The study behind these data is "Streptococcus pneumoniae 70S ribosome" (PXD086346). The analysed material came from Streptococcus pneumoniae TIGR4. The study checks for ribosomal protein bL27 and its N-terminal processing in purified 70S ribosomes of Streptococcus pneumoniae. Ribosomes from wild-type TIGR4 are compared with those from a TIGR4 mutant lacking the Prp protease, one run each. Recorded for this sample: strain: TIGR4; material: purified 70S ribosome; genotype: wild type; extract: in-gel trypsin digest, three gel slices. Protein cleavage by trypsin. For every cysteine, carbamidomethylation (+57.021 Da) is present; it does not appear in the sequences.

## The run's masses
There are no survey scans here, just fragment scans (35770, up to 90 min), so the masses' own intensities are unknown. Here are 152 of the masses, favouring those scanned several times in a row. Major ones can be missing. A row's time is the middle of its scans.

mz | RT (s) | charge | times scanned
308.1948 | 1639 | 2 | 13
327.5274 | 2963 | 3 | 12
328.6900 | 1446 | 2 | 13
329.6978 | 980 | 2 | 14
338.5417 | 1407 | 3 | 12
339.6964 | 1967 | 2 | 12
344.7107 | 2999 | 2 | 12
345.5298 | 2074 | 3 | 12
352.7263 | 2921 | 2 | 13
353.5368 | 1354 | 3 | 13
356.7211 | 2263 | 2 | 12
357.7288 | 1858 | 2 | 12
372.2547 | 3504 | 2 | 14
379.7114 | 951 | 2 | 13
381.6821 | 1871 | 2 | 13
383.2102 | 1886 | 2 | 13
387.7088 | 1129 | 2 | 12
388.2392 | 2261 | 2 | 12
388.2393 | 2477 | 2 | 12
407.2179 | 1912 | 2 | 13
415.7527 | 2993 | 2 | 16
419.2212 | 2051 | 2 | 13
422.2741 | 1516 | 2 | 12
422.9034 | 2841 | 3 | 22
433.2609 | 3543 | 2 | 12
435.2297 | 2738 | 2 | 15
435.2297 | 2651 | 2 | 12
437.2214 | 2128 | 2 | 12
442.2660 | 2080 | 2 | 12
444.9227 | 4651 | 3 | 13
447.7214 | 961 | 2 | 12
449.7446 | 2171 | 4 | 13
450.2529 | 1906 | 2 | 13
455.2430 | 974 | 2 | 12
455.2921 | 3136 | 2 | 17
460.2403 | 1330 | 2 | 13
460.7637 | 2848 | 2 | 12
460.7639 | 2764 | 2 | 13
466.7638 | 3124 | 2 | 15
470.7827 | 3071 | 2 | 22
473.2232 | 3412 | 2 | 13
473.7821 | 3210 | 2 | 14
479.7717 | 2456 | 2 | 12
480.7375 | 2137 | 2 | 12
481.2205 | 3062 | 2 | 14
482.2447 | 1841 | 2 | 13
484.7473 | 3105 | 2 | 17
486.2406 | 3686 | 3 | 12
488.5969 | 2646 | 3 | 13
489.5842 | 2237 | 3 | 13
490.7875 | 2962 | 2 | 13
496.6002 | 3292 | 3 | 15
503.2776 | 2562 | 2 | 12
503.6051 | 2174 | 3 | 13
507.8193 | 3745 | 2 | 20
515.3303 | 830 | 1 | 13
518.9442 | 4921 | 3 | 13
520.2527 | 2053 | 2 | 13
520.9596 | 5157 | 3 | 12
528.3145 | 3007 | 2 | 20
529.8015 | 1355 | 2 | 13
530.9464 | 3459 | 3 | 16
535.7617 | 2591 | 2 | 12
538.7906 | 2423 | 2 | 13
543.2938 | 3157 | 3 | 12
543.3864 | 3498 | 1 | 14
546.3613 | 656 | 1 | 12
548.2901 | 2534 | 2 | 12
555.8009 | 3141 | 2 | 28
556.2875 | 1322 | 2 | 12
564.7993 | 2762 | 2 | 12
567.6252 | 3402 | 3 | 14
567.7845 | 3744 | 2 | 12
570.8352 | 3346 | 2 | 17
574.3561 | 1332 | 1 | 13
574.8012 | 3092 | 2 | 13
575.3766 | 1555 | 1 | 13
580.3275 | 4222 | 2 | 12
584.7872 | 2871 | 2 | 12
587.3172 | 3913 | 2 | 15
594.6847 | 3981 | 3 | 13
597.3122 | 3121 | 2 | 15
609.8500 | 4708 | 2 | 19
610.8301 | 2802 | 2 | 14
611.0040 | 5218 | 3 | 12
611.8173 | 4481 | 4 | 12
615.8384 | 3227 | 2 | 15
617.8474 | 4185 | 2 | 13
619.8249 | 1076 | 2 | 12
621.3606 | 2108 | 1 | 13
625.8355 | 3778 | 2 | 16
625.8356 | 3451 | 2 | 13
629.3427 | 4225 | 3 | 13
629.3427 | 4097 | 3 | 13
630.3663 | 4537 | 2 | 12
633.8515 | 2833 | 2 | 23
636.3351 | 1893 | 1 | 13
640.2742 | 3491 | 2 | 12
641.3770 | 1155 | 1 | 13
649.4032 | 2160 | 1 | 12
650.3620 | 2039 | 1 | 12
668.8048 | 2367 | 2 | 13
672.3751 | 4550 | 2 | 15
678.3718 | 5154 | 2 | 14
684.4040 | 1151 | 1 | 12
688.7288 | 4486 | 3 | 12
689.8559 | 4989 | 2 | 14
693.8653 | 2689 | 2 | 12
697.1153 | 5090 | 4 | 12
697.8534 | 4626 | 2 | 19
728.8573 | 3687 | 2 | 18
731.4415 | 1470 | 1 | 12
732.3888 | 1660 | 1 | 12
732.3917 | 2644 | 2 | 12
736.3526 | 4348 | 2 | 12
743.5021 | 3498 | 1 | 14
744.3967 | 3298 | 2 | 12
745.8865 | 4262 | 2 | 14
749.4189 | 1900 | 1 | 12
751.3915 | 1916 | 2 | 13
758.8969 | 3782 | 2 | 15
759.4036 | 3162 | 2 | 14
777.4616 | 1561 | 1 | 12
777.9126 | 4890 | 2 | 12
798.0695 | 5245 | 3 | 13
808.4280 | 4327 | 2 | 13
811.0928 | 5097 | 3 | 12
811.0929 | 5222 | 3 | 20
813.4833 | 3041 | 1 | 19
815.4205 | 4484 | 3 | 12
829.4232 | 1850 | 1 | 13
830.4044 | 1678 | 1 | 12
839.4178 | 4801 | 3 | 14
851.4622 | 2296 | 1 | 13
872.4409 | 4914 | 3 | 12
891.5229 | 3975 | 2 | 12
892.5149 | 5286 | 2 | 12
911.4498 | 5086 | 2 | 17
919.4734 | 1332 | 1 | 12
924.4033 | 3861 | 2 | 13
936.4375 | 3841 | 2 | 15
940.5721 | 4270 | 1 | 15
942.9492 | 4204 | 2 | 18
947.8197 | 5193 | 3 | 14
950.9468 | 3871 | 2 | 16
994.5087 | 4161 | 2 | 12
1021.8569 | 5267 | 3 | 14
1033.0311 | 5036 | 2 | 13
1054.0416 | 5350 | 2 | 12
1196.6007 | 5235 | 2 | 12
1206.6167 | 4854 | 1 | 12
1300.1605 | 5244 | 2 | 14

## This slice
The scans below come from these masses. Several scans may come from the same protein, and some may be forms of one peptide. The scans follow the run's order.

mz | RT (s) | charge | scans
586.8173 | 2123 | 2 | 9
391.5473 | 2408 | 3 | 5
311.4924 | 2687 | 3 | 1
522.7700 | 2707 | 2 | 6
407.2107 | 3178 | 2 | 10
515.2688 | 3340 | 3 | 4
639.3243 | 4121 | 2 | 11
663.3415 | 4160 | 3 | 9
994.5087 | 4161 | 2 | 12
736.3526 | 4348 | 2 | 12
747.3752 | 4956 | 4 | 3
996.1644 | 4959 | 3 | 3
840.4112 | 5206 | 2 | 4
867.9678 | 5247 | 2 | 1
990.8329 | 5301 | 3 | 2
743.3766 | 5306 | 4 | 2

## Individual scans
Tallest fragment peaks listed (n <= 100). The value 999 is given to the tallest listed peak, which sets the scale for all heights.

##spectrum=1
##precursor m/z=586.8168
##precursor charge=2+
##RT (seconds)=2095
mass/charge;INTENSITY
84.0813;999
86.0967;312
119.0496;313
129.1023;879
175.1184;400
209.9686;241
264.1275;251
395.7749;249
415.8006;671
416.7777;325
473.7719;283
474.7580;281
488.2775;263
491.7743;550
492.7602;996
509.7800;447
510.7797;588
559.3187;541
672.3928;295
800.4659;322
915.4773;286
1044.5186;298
Fragment ions:
m/z 175.1184: y1 +R
m/z 488.2775: y4 +ALE
m/z 559.3187: y5 +A
m/z 672.3928: y6 +I
m/z 800.4659: y7 +Q
m/z 915.4773: y8 +D
m/z 1044.5186: y9 +E
m/z 84.0813: K-NH3 immonium
m/z 86.0967: L/I immonium
Plausible peptides: {"KEDQIAALER": "very strong, 99%"}

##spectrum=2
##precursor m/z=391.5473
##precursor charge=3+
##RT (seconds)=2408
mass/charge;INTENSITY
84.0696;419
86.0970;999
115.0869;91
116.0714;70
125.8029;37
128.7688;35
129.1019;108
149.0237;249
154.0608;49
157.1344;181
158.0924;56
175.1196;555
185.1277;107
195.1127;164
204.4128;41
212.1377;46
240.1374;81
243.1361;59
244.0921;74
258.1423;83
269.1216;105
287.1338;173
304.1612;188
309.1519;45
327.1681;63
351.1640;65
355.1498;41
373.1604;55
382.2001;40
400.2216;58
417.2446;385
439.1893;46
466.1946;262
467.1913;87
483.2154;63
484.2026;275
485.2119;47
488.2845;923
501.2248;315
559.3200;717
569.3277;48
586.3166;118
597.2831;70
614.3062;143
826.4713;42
Same neutral mass as scan 1, in a different charge state, but 5 min later. Recurring here: scan 1's y1, y4 and y5.
Fragment ions:
m/z 175.1196: y1 +R
m/z 304.1612: y2 +E
m/z 417.2446: y3 +L
m/z 488.2845: y4 +A
m/z 559.3200: y5 +A
m/z 258.1423: b2 +KE
m/z 501.2248: b4 +DQ
m/z 614.3062: b5 +I
m/z 158.0924: y1-NH3
m/z 287.1338: y2-NH3
m/z 400.2216: y3-NH3
m/z 240.1374: b2-H2O
m/z 483.2154: b4-H2O
m/z 484.2026: b4-NH3
m/z 597.2831: b5-NH3
m/z 586.3166: a5
m/z 157.1344: int. IA-CO
m/z 185.1277: int. IA
m/z 244.0921: int. DQ
m/z 86.0970: L/I immonium
Plausible peptides: {"KEDQIAALER": "very strong, 99%"}

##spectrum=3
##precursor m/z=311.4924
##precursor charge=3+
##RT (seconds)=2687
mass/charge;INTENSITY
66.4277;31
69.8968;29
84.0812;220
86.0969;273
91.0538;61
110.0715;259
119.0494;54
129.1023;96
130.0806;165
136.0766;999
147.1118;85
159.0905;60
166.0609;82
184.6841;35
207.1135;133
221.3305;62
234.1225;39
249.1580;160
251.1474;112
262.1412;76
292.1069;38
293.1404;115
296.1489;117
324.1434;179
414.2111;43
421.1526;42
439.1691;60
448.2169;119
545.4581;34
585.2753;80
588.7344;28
Fragment ions:
m/z 147.1118: y1 +K
m/z 262.1412: y2 +D
m/z 448.2169: y3 +W
m/z 585.2753: y4 +H
m/z 293.1404: y4^2
m/z 129.1023: y1-H2O
m/z 234.1225: b4-H2O^2
m/z 207.1135: a2
m/z 251.1474: int. IH
m/z 296.1489: int. HW-CO
m/z 324.1434: int. HW
m/z 414.2111: int. YIH
m/z 439.1691: int. HWD
m/z 84.0812: K-NH3 immonium
m/z 86.0969: L/I immonium
m/z 110.0715: H immonium
m/z 136.0766: Y immonium
m/z 159.0905: W immonium
Plausible peptides: {"AYIHWDK": "very strong, 98%"}

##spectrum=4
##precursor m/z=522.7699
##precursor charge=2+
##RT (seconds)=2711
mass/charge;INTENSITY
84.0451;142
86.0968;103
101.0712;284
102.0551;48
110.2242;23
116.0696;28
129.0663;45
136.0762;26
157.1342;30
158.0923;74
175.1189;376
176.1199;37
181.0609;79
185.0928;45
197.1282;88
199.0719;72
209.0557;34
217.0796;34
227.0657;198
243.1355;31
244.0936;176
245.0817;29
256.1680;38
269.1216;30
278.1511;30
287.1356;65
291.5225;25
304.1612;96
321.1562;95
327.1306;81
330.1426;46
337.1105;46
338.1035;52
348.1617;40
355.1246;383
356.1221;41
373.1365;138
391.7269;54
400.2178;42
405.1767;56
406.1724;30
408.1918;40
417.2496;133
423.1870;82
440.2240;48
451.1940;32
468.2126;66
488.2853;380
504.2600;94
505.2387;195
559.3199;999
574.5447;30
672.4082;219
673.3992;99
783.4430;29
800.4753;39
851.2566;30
Against scan 1, this peptide measures about 128.09 Da lighter. The peaks in common include scan 1's y1, y4, y5, y6 and y7.
Fragment ions:
m/z 175.1189: y1 +R
m/z 304.1612: y2 +E
m/z 417.2496: y3 +L
m/z 488.2853: y4 +A
m/z 559.3199: y5 +A
m/z 672.4082: y6 +I
m/z 800.4753: y7 +Q
m/z 245.0817: b2 +ED
m/z 373.1365: b3 +Q
m/z 158.0923: y1-NH3
m/z 287.1356: y2-NH3
m/z 400.2178: y3-NH3
m/z 783.4430: y7-NH3
m/z 391.7269: y7-H2O^2
m/z 227.0657: b2-H2O
m/z 355.1246: b3-H2O
m/z 468.2126: b4-H2O
m/z 102.0551: a1
m/z 217.0796: a2
m/z 243.1355: int. LE
m/z 244.0936: int. DQ
m/z 256.1680: int. IAA
m/z 84.0451: E-H2O immonium
m/z 86.0968: L/I immonium
m/z 101.0712: Q immonium
m/z 176.1199: y1 iso1
Plausible peptides: {"EDQIAALER": "very strong, 99%"}

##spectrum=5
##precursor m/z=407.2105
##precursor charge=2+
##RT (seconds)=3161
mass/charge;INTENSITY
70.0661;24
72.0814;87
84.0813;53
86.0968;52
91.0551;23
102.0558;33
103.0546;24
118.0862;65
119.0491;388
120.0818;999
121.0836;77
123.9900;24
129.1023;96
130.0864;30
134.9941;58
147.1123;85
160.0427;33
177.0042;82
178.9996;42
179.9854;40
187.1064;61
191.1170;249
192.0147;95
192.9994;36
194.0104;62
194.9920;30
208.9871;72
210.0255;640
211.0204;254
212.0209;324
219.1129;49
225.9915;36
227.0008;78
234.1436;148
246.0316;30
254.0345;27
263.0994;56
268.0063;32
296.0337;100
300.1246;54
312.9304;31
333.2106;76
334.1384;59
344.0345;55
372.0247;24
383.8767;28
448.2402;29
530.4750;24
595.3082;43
Fragment ions:
m/z 147.1123: y1 +K
m/z 234.1436: y2 +S
m/z 333.2106: y3 +V
m/z 448.2402: y4 +D
m/z 595.3082: y5 +F
m/z 219.1129: b2 +FA
m/z 129.1023: y1-H2O
m/z 130.0864: y1-NH3
m/z 191.1170: a2
m/z 334.1384: int. AFD
m/z 72.0814: V immonium
m/z 84.0813: K-NH3 immonium
m/z 120.0818: F immonium
m/z 121.0836: F immonium iso1
Plausible peptides: {"FAFDVSK": "very strong, 99%"}

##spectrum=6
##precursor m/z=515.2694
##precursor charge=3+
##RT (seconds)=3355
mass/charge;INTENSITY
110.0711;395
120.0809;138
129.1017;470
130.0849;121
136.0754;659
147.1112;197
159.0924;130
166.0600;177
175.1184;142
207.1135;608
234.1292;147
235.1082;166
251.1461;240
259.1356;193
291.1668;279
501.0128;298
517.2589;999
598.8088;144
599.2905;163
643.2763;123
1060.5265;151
Fragment ions:
m/z 147.1112: y1 +K
m/z 291.1668: y3 +GS
m/z 517.2589: y5 +PE
m/z 259.1356: y5^2
m/z 598.8088: y10^2
m/z 235.1082: b2 +AY
m/z 129.1017: y1-H2O
m/z 130.0849: y1-NH3
m/z 207.1135: a2
m/z 110.0711: H immonium
m/z 136.0754: Y immonium
m/z 159.0924: W immonium
Plausible peptides: {"AYIHWDKLPEGSK": "strong, 90%"}

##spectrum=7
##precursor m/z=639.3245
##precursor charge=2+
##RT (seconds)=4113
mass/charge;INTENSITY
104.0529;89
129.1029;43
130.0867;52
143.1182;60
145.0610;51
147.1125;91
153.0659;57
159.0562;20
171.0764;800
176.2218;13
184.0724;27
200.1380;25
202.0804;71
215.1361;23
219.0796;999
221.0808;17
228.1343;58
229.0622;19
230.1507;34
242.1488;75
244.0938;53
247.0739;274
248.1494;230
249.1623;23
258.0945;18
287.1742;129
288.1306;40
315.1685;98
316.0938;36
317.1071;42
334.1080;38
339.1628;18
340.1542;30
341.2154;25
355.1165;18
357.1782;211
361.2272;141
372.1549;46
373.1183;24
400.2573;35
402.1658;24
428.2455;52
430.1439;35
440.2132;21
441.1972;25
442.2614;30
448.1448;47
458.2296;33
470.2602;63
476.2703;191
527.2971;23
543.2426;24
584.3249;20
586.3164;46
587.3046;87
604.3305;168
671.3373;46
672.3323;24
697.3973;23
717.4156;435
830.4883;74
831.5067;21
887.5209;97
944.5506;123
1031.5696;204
Fragment ions:
m/z 147.1125: y1 +K
m/z 476.2703: y4 +DIT
m/z 604.3305: y5 +Q
m/z 717.4156: y6 +L
m/z 830.4883: y7 +I
m/z 887.5209: y8 +G
m/z 944.5506: y9 +G
m/z 1031.5696: y10 +S
m/z 247.0739: b2 +DM
m/z 334.1080: b3 +S
m/z 448.1448: b5 +GG
m/z 129.1029: y1-H2O
m/z 130.0867: y1-NH3
m/z 230.1507: y2-H2O
m/z 586.3164: y5-H2O
m/z 587.3046: y5-NH3
m/z 229.0622: b2-H2O
m/z 316.0938: b3-H2O
m/z 373.1183: b4-H2O
m/z 430.1439: b5-H2O
m/z 219.0796: a2
m/z 145.0610: int. SG
m/z 184.0724: int. SGG-H2O
m/z 202.0804: int. SGG
m/z 228.1343: int. GGI
m/z 242.1488: int. LQ
m/z 244.0938: int. QD
m/z 315.1685: int. SGGI
m/z 341.2154: int. GGIL
m/z 357.1782: int. LQD
m/z 470.2602: int. ILQD
m/z 104.0529: M immonium
Plausible peptides: {"DMSGGILQDITK": "very strong, 99%"}

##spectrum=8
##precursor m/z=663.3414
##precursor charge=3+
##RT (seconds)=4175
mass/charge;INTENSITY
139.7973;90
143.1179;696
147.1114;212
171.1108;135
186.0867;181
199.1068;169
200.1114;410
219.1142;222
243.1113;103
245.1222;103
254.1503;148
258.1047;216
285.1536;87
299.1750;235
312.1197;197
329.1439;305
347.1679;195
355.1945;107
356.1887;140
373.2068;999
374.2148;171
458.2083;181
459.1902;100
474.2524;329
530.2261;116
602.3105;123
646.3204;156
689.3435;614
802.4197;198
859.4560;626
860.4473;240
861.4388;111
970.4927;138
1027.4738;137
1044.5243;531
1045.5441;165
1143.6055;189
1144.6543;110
Fragment ions:
m/z 147.1114: y1 +K
m/z 373.2068: y3 +PE
m/z 474.2524: y4 +T
m/z 602.3105: y5 +Q
m/z 689.3435: y6 +S
m/z 802.4197: y7 +L
m/z 859.4560: y8 +G
m/z 1044.5243: y10 +GQ
m/z 1143.6055: y11 +V
m/z 171.1108: b2 +GI
m/z 299.1750: b3 +Q
m/z 646.3204: b6 +EAF
m/z 355.1945: y3-H2O
m/z 356.1887: y3-NH3
m/z 970.4927: y9-NH3
m/z 143.1179: a2
m/z 186.0867: int. GQ
m/z 199.1068: int. TP
m/z 258.1047: int. QE
m/z 285.1536: int. QVG
m/z 329.1439: int. QEA
m/z 347.1679: int. FAQ
Plausible peptides: {"GIQEAFAQVGQGLSQTPEK": "very strong, 99%"}

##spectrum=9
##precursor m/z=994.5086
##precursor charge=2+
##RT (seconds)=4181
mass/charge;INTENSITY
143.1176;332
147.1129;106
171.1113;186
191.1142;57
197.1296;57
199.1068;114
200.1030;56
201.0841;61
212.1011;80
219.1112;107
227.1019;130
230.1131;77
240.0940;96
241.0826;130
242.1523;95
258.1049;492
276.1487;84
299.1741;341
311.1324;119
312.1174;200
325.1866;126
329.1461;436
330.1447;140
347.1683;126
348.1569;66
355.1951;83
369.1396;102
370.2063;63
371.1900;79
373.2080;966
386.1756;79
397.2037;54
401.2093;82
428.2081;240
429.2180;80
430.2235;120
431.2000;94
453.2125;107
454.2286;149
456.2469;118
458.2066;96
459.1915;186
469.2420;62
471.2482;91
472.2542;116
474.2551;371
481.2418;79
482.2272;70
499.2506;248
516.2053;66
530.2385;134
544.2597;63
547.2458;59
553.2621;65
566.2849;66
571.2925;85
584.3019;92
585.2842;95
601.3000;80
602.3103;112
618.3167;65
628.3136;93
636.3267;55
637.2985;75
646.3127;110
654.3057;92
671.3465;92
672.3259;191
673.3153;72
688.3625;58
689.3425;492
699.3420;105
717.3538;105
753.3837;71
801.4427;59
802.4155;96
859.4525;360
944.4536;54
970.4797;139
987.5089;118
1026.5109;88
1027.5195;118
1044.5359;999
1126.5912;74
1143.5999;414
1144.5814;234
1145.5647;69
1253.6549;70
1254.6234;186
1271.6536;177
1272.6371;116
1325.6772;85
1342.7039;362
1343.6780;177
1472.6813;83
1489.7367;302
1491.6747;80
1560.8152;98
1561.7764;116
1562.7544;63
The same neutral mass as scan 8, at another charge and at about the same time. Shared peaks include that scan's y3, y4, y5, y6, y7, y8, y10 and y11.
Fragment ions:
m/z 147.1129: y1 +K
m/z 373.2080: y3 +PE
m/z 474.2551: y4 +T
m/z 602.3103: y5 +Q
m/z 689.3425: y6 +S
m/z 802.4155: y7 +L
m/z 859.4525: y8 +G
m/z 987.5089: y9 +Q
m/z 1044.5359: y10 +G
m/z 1143.5999: y11 +V
m/z 1271.6536: y12 +Q
m/z 636.3267: y12^2
m/z 1342.7039: y13 +A
m/z 1489.7367: y14 +F
m/z 1560.8152: y15 +A
m/z 171.1113: b2 +GI
m/z 299.1741: b3 +Q
m/z 428.2081: b4 +E
m/z 499.2506: b5 +A
m/z 646.3127: b6 +F
m/z 717.3538: b7 +A
m/z 355.1951: y3-H2O
m/z 456.2469: y4-H2O
m/z 584.3019: y5-H2O
m/z 585.2842: y5-NH3
m/z 671.3465: y6-H2O
m/z 672.3259: y6-NH3
m/z 970.4797: y9-NH3
m/z 1026.5109: y10-H2O
m/z 1027.5195: y10-NH3
m/z 1126.5912: y11-NH3
m/z 1253.6549: y12-H2O
m/z 1254.6234: y12-NH3
m/z 1325.6772: y13-NH3
m/z 481.2418: b5-H2O
m/z 482.2272: b5-NH3
m/z 628.3136: b6-H2O
m/z 699.3420: b7-H2O
m/z 143.1176: a2
m/z 199.1068: int. TP
m/z 200.1030: int. AQ
m/z 212.1011: int. QT-H2O
m/z 219.1112: int. AF
m/z 227.1019: int. PE
m/z 230.1131: int. QT
m/z 311.1324: int. QEA-H2O
m/z 329.1461: int. QEA
m/z 330.1447: int. EAF-H2O
m/z 347.1683: int. FAQ
m/z 348.1569: int. EAF
m/z 371.1900: int. IQE
Plausible peptides: {"GIQEAFAQVGQGLSQTPEK": "very strong, 99%"}

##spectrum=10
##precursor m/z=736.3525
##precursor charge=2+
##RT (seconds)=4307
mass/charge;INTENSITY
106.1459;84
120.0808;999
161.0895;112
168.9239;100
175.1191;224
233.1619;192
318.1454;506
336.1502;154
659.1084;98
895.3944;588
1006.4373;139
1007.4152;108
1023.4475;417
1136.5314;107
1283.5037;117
Fragment ions:
m/z 175.1191: y1 +R
m/z 895.3944: y7
m/z 1023.4475: y8 +Q
m/z 1136.5314: y9 +L
m/z 336.1502: b3 +STF
m/z 161.0895: a2
m/z 120.0808: F immonium
Plausible peptides: {"STFLQGSWNFER": "strong, 90%"}

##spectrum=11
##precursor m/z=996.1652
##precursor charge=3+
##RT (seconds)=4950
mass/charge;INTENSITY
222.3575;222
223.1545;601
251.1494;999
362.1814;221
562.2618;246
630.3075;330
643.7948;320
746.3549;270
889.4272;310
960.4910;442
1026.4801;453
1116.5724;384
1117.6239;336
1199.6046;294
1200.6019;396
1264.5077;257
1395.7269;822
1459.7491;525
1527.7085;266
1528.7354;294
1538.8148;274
Fragment ions:
m/z 746.3549: y6
m/z 960.4910: y8 +TL
m/z 1116.5724: y10 +GV
m/z 1459.7491: y13 +PVM[+15.9949]
m/z 251.1494: b2 +HL
m/z 889.4272: b7
m/z 1026.4801: b8 +H
m/z 562.2618: b9^2 +P
m/z 643.7948: b10^2 +Y
m/z 1527.7085: b13 +VAA
m/z 1395.7269: y13-CH4SO
m/z 362.1814: b3-H2O
m/z 223.1545: a2
Plausible peptides: {"HLEFFNTHPYVAAPVM[+15.9949]GVTLALEEER": "strong, 90%"}

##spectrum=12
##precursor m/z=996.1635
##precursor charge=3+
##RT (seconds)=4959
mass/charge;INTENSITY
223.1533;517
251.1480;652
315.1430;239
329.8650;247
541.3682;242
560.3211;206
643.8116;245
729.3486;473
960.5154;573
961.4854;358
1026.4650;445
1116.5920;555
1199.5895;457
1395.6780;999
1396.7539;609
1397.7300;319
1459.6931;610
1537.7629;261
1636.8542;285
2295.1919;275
Same precursor as scan 11 and at about the same time. The peaks in common include that scan's b2, b8 and y10.
Fragment ions:
m/z 960.5154: y8
m/z 1116.5920: y10 +GV
m/z 251.1480: b2 +HL
m/z 1026.4650: b8
m/z 643.8116: b10^2 +PY
m/z 729.3486: y6-NH3
m/z 223.1533: a2
Plausible peptides: {"HLEFFNTHPYVAAPVM[+15.9949]GVTLALEEER": "weak, 60%", "anything else": "weak, 40%"}

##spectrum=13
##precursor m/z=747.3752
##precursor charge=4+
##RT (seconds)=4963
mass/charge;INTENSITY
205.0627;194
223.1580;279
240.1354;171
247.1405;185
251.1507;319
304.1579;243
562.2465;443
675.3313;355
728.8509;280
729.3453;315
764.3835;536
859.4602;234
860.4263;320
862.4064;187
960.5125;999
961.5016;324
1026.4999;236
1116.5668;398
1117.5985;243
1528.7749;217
Fragment ions:
m/z 304.1579: y2 +ER
m/z 562.2465: y4 +EE
m/z 675.3313: y5 +L
m/z 859.4602: y7 +LA
m/z 960.5125: y8 +T
m/z 251.1507: b2 +HL
m/z 728.8509: b12^2
m/z 764.3835: b13^2 +A
m/z 729.3453: y6-NH3
m/z 223.1580: a2
m/z 205.0627: int. M[+15.9949]G
m/z 240.1354: int. AAP
Plausible peptides: {"HLEFFNTHPYVAAPVM[+15.9949]GVTLALEEER": "strong, 90%"}

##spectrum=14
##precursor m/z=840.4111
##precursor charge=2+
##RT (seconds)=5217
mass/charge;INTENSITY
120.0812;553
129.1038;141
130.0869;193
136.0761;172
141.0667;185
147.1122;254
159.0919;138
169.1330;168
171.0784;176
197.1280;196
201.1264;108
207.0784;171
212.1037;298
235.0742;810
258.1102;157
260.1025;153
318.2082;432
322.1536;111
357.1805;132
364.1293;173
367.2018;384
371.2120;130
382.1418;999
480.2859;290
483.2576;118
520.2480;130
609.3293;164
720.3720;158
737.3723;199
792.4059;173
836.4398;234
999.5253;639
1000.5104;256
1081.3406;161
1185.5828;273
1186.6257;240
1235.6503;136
Fragment ions:
m/z 147.1122: y1 +K
m/z 367.2018: y3 +GY
m/z 480.2859: y4 +I
m/z 609.3293: y5 +E
m/z 737.3723: y6 +Q
m/z 836.4398: y7 +V
m/z 999.5253: y8 +Y
m/z 1185.5828: y9 +W
m/z 235.0742: b2 +M[+15.9949]S
m/z 382.1418: b3 +F
m/z 130.0869: y1-NH3
m/z 364.1293: b3-H2O
m/z 207.0784: a2
m/z 258.1102: int. QE
m/z 120.0812: F immonium
m/z 136.0761: Y immonium
m/z 159.0919: W immonium
Plausible peptides: {"M[+15.9949]SFLWYVQEIGYK": "very strong, 99%"}

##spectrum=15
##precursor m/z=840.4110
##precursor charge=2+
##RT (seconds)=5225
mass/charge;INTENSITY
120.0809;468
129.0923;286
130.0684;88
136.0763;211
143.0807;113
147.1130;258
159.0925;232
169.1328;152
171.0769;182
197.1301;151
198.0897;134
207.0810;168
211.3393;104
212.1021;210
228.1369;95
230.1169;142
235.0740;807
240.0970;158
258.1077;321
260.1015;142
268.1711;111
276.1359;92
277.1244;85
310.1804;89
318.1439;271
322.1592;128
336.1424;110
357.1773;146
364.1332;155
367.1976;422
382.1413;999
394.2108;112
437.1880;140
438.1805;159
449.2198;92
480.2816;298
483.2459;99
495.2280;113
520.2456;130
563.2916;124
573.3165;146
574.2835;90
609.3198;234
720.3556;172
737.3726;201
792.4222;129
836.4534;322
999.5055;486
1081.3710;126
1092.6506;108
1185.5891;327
The same precursor as scan 14 and at about the same time. Recurring here: that scan's y1, y3, y4, y5, y6, y7, y8 and y9.
Fragment ions:
m/z 147.1130: y1 +K
m/z 310.1804: y2 +Y
m/z 367.1976: y3 +G
m/z 480.2816: y4 +I
m/z 609.3198: y5 +E
m/z 737.3726: y6 +Q
m/z 836.4534: y7 +V
m/z 999.5055: y8 +Y
m/z 1185.5891: y9 +W
m/z 235.0740: b2 +M[+15.9949]S
m/z 382.1413: b3 +F
m/z 495.2280: b4 +L
m/z 720.3556: y6-NH3
m/z 171.0769: b2-CH4SO
m/z 318.1439: b3-CH4SO
m/z 364.1332: b3-H2O
m/z 207.0810: a2
m/z 240.0970: int. QE-H2O
m/z 258.1077: int. QE
m/z 357.1773: int. VQE
m/z 449.2198: int. WYV
m/z 120.0809: F immonium
m/z 136.0763: Y immonium
m/z 159.0925: W immonium
Plausible peptides: {"M[+15.9949]SFLWYVQEIGYK": "very strong, 99%"}

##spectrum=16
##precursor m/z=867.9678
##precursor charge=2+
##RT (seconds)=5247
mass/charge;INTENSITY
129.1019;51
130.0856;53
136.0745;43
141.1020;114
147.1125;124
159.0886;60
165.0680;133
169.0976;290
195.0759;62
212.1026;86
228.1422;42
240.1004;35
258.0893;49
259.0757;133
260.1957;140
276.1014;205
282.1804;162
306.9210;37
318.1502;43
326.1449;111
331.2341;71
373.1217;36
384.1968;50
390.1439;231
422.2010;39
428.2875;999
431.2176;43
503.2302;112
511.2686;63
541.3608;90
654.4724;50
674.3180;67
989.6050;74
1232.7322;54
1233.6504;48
Fragment ions:
m/z 147.1125: y1 +K
m/z 260.1957: y2 +I
m/z 331.2341: y3 +A
m/z 428.2875: y4 +P
m/z 989.6050: y9
m/z 276.1014: b2 +M[+15.9949]Q
m/z 390.1439: b3 +N
m/z 503.2302: b4 +L
m/z 129.1019: y1-H2O
m/z 130.0856: y1-NH3
m/z 212.1026: b2-CH4SO
m/z 258.0893: b2-H2O
m/z 259.0757: b2-NH3
m/z 326.1449: b3-CH4SO
m/z 373.1217: b3-NH3
m/z 141.1020: int. PA-CO
m/z 169.0976: int. PA
m/z 282.1804: int. IPA
m/z 136.0745: Y immonium
Plausible peptides: {"M[+15.9949]QNLGWAYTLIPAIK": "very strong, 99%"}

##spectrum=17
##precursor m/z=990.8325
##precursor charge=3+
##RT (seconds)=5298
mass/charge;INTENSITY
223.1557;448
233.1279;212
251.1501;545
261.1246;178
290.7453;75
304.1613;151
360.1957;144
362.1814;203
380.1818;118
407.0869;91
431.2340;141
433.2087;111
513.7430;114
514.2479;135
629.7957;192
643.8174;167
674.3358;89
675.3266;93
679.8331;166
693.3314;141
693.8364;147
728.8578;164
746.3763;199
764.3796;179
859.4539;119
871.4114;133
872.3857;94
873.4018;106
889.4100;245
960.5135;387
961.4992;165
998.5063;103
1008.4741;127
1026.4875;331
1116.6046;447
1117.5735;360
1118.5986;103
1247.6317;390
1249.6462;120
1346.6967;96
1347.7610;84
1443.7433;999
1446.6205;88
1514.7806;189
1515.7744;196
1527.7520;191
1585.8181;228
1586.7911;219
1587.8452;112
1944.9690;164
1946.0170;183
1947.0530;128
Compared with scan 13, the neutral mass is about 16.00 Da lighter. Recurring here: that scan's b2, b12^2, b13^2, y2, y5, y7 and y8.
Fragment ions:
m/z 304.1613: y2 +ER
m/z 433.2087: y3 +E
m/z 675.3266: y5 +LE
m/z 746.3763: y6 +A
m/z 859.4539: y7 +L
m/z 960.5135: y8 +T
m/z 1116.6046: y10 +GV
m/z 1247.6317: y11 +M
m/z 1346.6967: y12 +V
m/z 1443.7433: y13 +P
m/z 1514.7806: y14 +A
m/z 1585.8181: y15 +A
m/z 251.1501: b2 +HL
m/z 674.3358: b5 +EFF
m/z 889.4100: b7 +NT
m/z 1026.4875: b8 +H
m/z 513.7430: b8^2
m/z 693.3314: b11^2 +PYV
m/z 728.8578: b12^2 +A
m/z 1527.7520: b13 +A
m/z 764.3796: b13^2
m/z 362.1814: b3-H2O
m/z 871.4114: b7-H2O
m/z 872.3857: b7-NH3
m/z 1008.4741: b8-H2O
m/z 223.1557: a2
m/z 233.1279: int. PY-CO
m/z 261.1246: int. PY
m/z 514.2479: b8^2 iso1
m/z 693.8364: b11^2 iso1
m/z 1515.7744: y14 iso1
Plausible peptides: {"HLEFFNTHPYVAAPVMGVTLALEEER": "very strong, 99%"}

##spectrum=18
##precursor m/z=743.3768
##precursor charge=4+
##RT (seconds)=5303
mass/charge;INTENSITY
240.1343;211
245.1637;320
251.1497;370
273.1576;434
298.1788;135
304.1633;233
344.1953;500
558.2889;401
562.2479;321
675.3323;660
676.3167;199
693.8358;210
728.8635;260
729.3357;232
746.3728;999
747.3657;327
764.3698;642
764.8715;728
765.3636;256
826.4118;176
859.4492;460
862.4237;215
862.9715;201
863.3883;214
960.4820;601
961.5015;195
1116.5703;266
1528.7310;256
The same neutral mass as scan 17, at another charge and at about the same time. Shared peaks include scan 17's b2, b12^2, b13^2, y2, y5, y6 and y7.
Fragment ions:
m/z 304.1633: y2 +ER
m/z 562.2479: y4 +EE
m/z 675.3323: y5 +L
m/z 746.3728: y6 +A
m/z 859.4492: y7 +L
m/z 960.4820: y8 +T
m/z 1116.5703: y10 +GV
m/z 251.1497: b2 +HL
m/z 728.8635: b12^2
m/z 764.3698: b13^2 +A
m/z 862.4237: b15^2 +PV
m/z 729.3357: y6-NH3
m/z 240.1343: int. AAP
m/z 764.8715: b13^2 iso1
Plausible peptides: {"HLEFFNTHPYVAAPVMGVTLALEEER": "strong, 90%"}

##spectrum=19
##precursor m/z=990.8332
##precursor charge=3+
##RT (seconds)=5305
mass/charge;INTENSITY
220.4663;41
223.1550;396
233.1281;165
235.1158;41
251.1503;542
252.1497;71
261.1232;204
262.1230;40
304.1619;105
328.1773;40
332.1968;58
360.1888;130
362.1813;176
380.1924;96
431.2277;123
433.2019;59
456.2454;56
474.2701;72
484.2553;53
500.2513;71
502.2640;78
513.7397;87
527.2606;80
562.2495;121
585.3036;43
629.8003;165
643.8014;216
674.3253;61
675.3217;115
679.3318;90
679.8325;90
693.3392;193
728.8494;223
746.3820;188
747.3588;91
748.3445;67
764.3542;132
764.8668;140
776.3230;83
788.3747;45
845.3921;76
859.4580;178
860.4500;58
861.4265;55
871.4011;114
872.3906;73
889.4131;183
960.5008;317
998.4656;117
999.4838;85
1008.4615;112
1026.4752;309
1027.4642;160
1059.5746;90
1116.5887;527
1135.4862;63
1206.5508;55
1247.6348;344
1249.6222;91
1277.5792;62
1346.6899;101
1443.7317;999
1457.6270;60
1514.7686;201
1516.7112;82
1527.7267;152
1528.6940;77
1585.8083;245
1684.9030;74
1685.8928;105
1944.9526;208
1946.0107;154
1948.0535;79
The same neutral mass as scan 18, in a different charge state and at about the same time. Recurring here: scan 18's b12^2, y2, y4, y5, y6, y7, y8 and y10.
Fragment ions:
m/z 304.1619: y2 +ER
m/z 433.2019: y3 +E
m/z 562.2495: y4 +E
m/z 675.3217: y5 +L
m/z 746.3820: y6 +A
m/z 859.4580: y7 +L
m/z 960.5008: y8 +T
m/z 1059.5746: y9 +V
m/z 1116.5887: y10 +G
m/z 1247.6348: y11 +M
m/z 1346.6899: y12 +V
m/z 1443.7317: y13 +P
m/z 1514.7686: y14 +A
m/z 1585.8083: y15 +A
m/z 1684.9030: y16 +V
m/z 251.1503: b2 +HL
m/z 380.1924: b3 +E
m/z 527.2606: b4 +F
m/z 674.3253: b5 +F
m/z 788.3747: b6 +N
m/z 889.4131: b7 +T
m/z 1026.4752: b8 +H
m/z 513.7397: b8^2
m/z 643.8014: b10^2 +PY
m/z 693.3392: b11^2 +V
m/z 728.8494: b12^2 +A
m/z 1527.7267: b13 +A
m/z 362.1813: b3-H2O
m/z 871.4011: b7-H2O
m/z 872.3906: b7-NH3
m/z 1008.4615: b8-H2O
m/z 223.1550: a2
m/z 861.4265: a7
m/z 233.1281: int. PY-CO
m/z 261.1232: int. PY
m/z 360.1888: int. PYV
m/z 431.2277: int. PYVA
m/z 484.2553: int. PVMGV
m/z 502.2640: int. PYVAA
m/z 585.3036: int. PVMGVT
m/z 1685.8928: y16 iso1
Plausible peptides: {"HLEFFNTHPYVAAPVMGVTLALEEER": "very strong, 99%"}

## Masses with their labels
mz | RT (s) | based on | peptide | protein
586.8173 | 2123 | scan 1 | KEDQIAALER | PTS system, mannose-specific IID component (A0A0H2UNG8)
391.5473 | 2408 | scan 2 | KEDQIAALER | PTS system, mannose-specific IID component (A0A0H2UNG8)
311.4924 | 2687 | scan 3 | AYIHWDK | PTS system, mannose-specific IID component (A0A0H2UNG8)
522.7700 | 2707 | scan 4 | EDQIAALER | PTS system, mannose-specific IID component (A0A0H2UNG8)
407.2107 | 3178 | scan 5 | FAFDVSK | PTS system, mannose-specific IID component (A0A0H2UNG8)
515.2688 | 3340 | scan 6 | AYIHWDKLPEGSK | PTS system, mannose-specific IID component (A0A0H2UNG8)
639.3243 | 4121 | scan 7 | DMSGGILQDITK | PTS system, mannose-specific IID component (A0A0H2UNG8)
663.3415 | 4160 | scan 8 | GIQEAFAQVGQGLSQTPEK | PTS system, mannose-specific IID component (A0A0H2UNG8)
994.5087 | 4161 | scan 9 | GIQEAFAQVGQGLSQTPEK | PTS system, mannose-specific IID component (A0A0H2UNG8)
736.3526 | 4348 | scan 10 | STFLQGSWNFER | PTS system, mannose-specific IID component (A0A0H2UNG8)
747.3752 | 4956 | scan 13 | HLEFFNTHPYVAAPVM[+15.9949]GVTLALEEER | PTS system, mannose-specific IID component (A0A0H2UNG8)
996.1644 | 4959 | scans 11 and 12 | HLEFFNTHPYVAAPVM[+15.9949]GVTLALEEER | PTS system, mannose-specific IID component (A0A0H2UNG8)
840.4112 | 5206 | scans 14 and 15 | M[+15.9949]SFLWYVQEIGYK | PTS system, mannose-specific IID component (A0A0H2UNG8)
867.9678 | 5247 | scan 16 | M[+15.9949]QNLGWAYTLIPAIK | PTS system, mannose-specific IID component (A0A0H2UNG8)
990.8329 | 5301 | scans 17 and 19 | HLEFFNTHPYVAAPVMGVTLALEEER | PTS system, mannose-specific IID component (A0A0H2UNG8)
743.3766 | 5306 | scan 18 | HLEFFNTHPYVAAPVMGVTLALEEER | PTS system, mannose-specific IID component (A0A0H2UNG8)

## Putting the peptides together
- Scans 1, 2, 3, 4, 5, 6, 7, 8, 9, 10, 11, 13, 14, 15, 16, 17, 18 and 19: 11 peptides of PTS system, mannose-specific IID component (SP_0282, A0A0H2UNG8). These scans cover residues 19-45, 51-86, 152-164, 172-183, 205-211 and 218-249 of its 303 residues. Scan 12 may belong here too.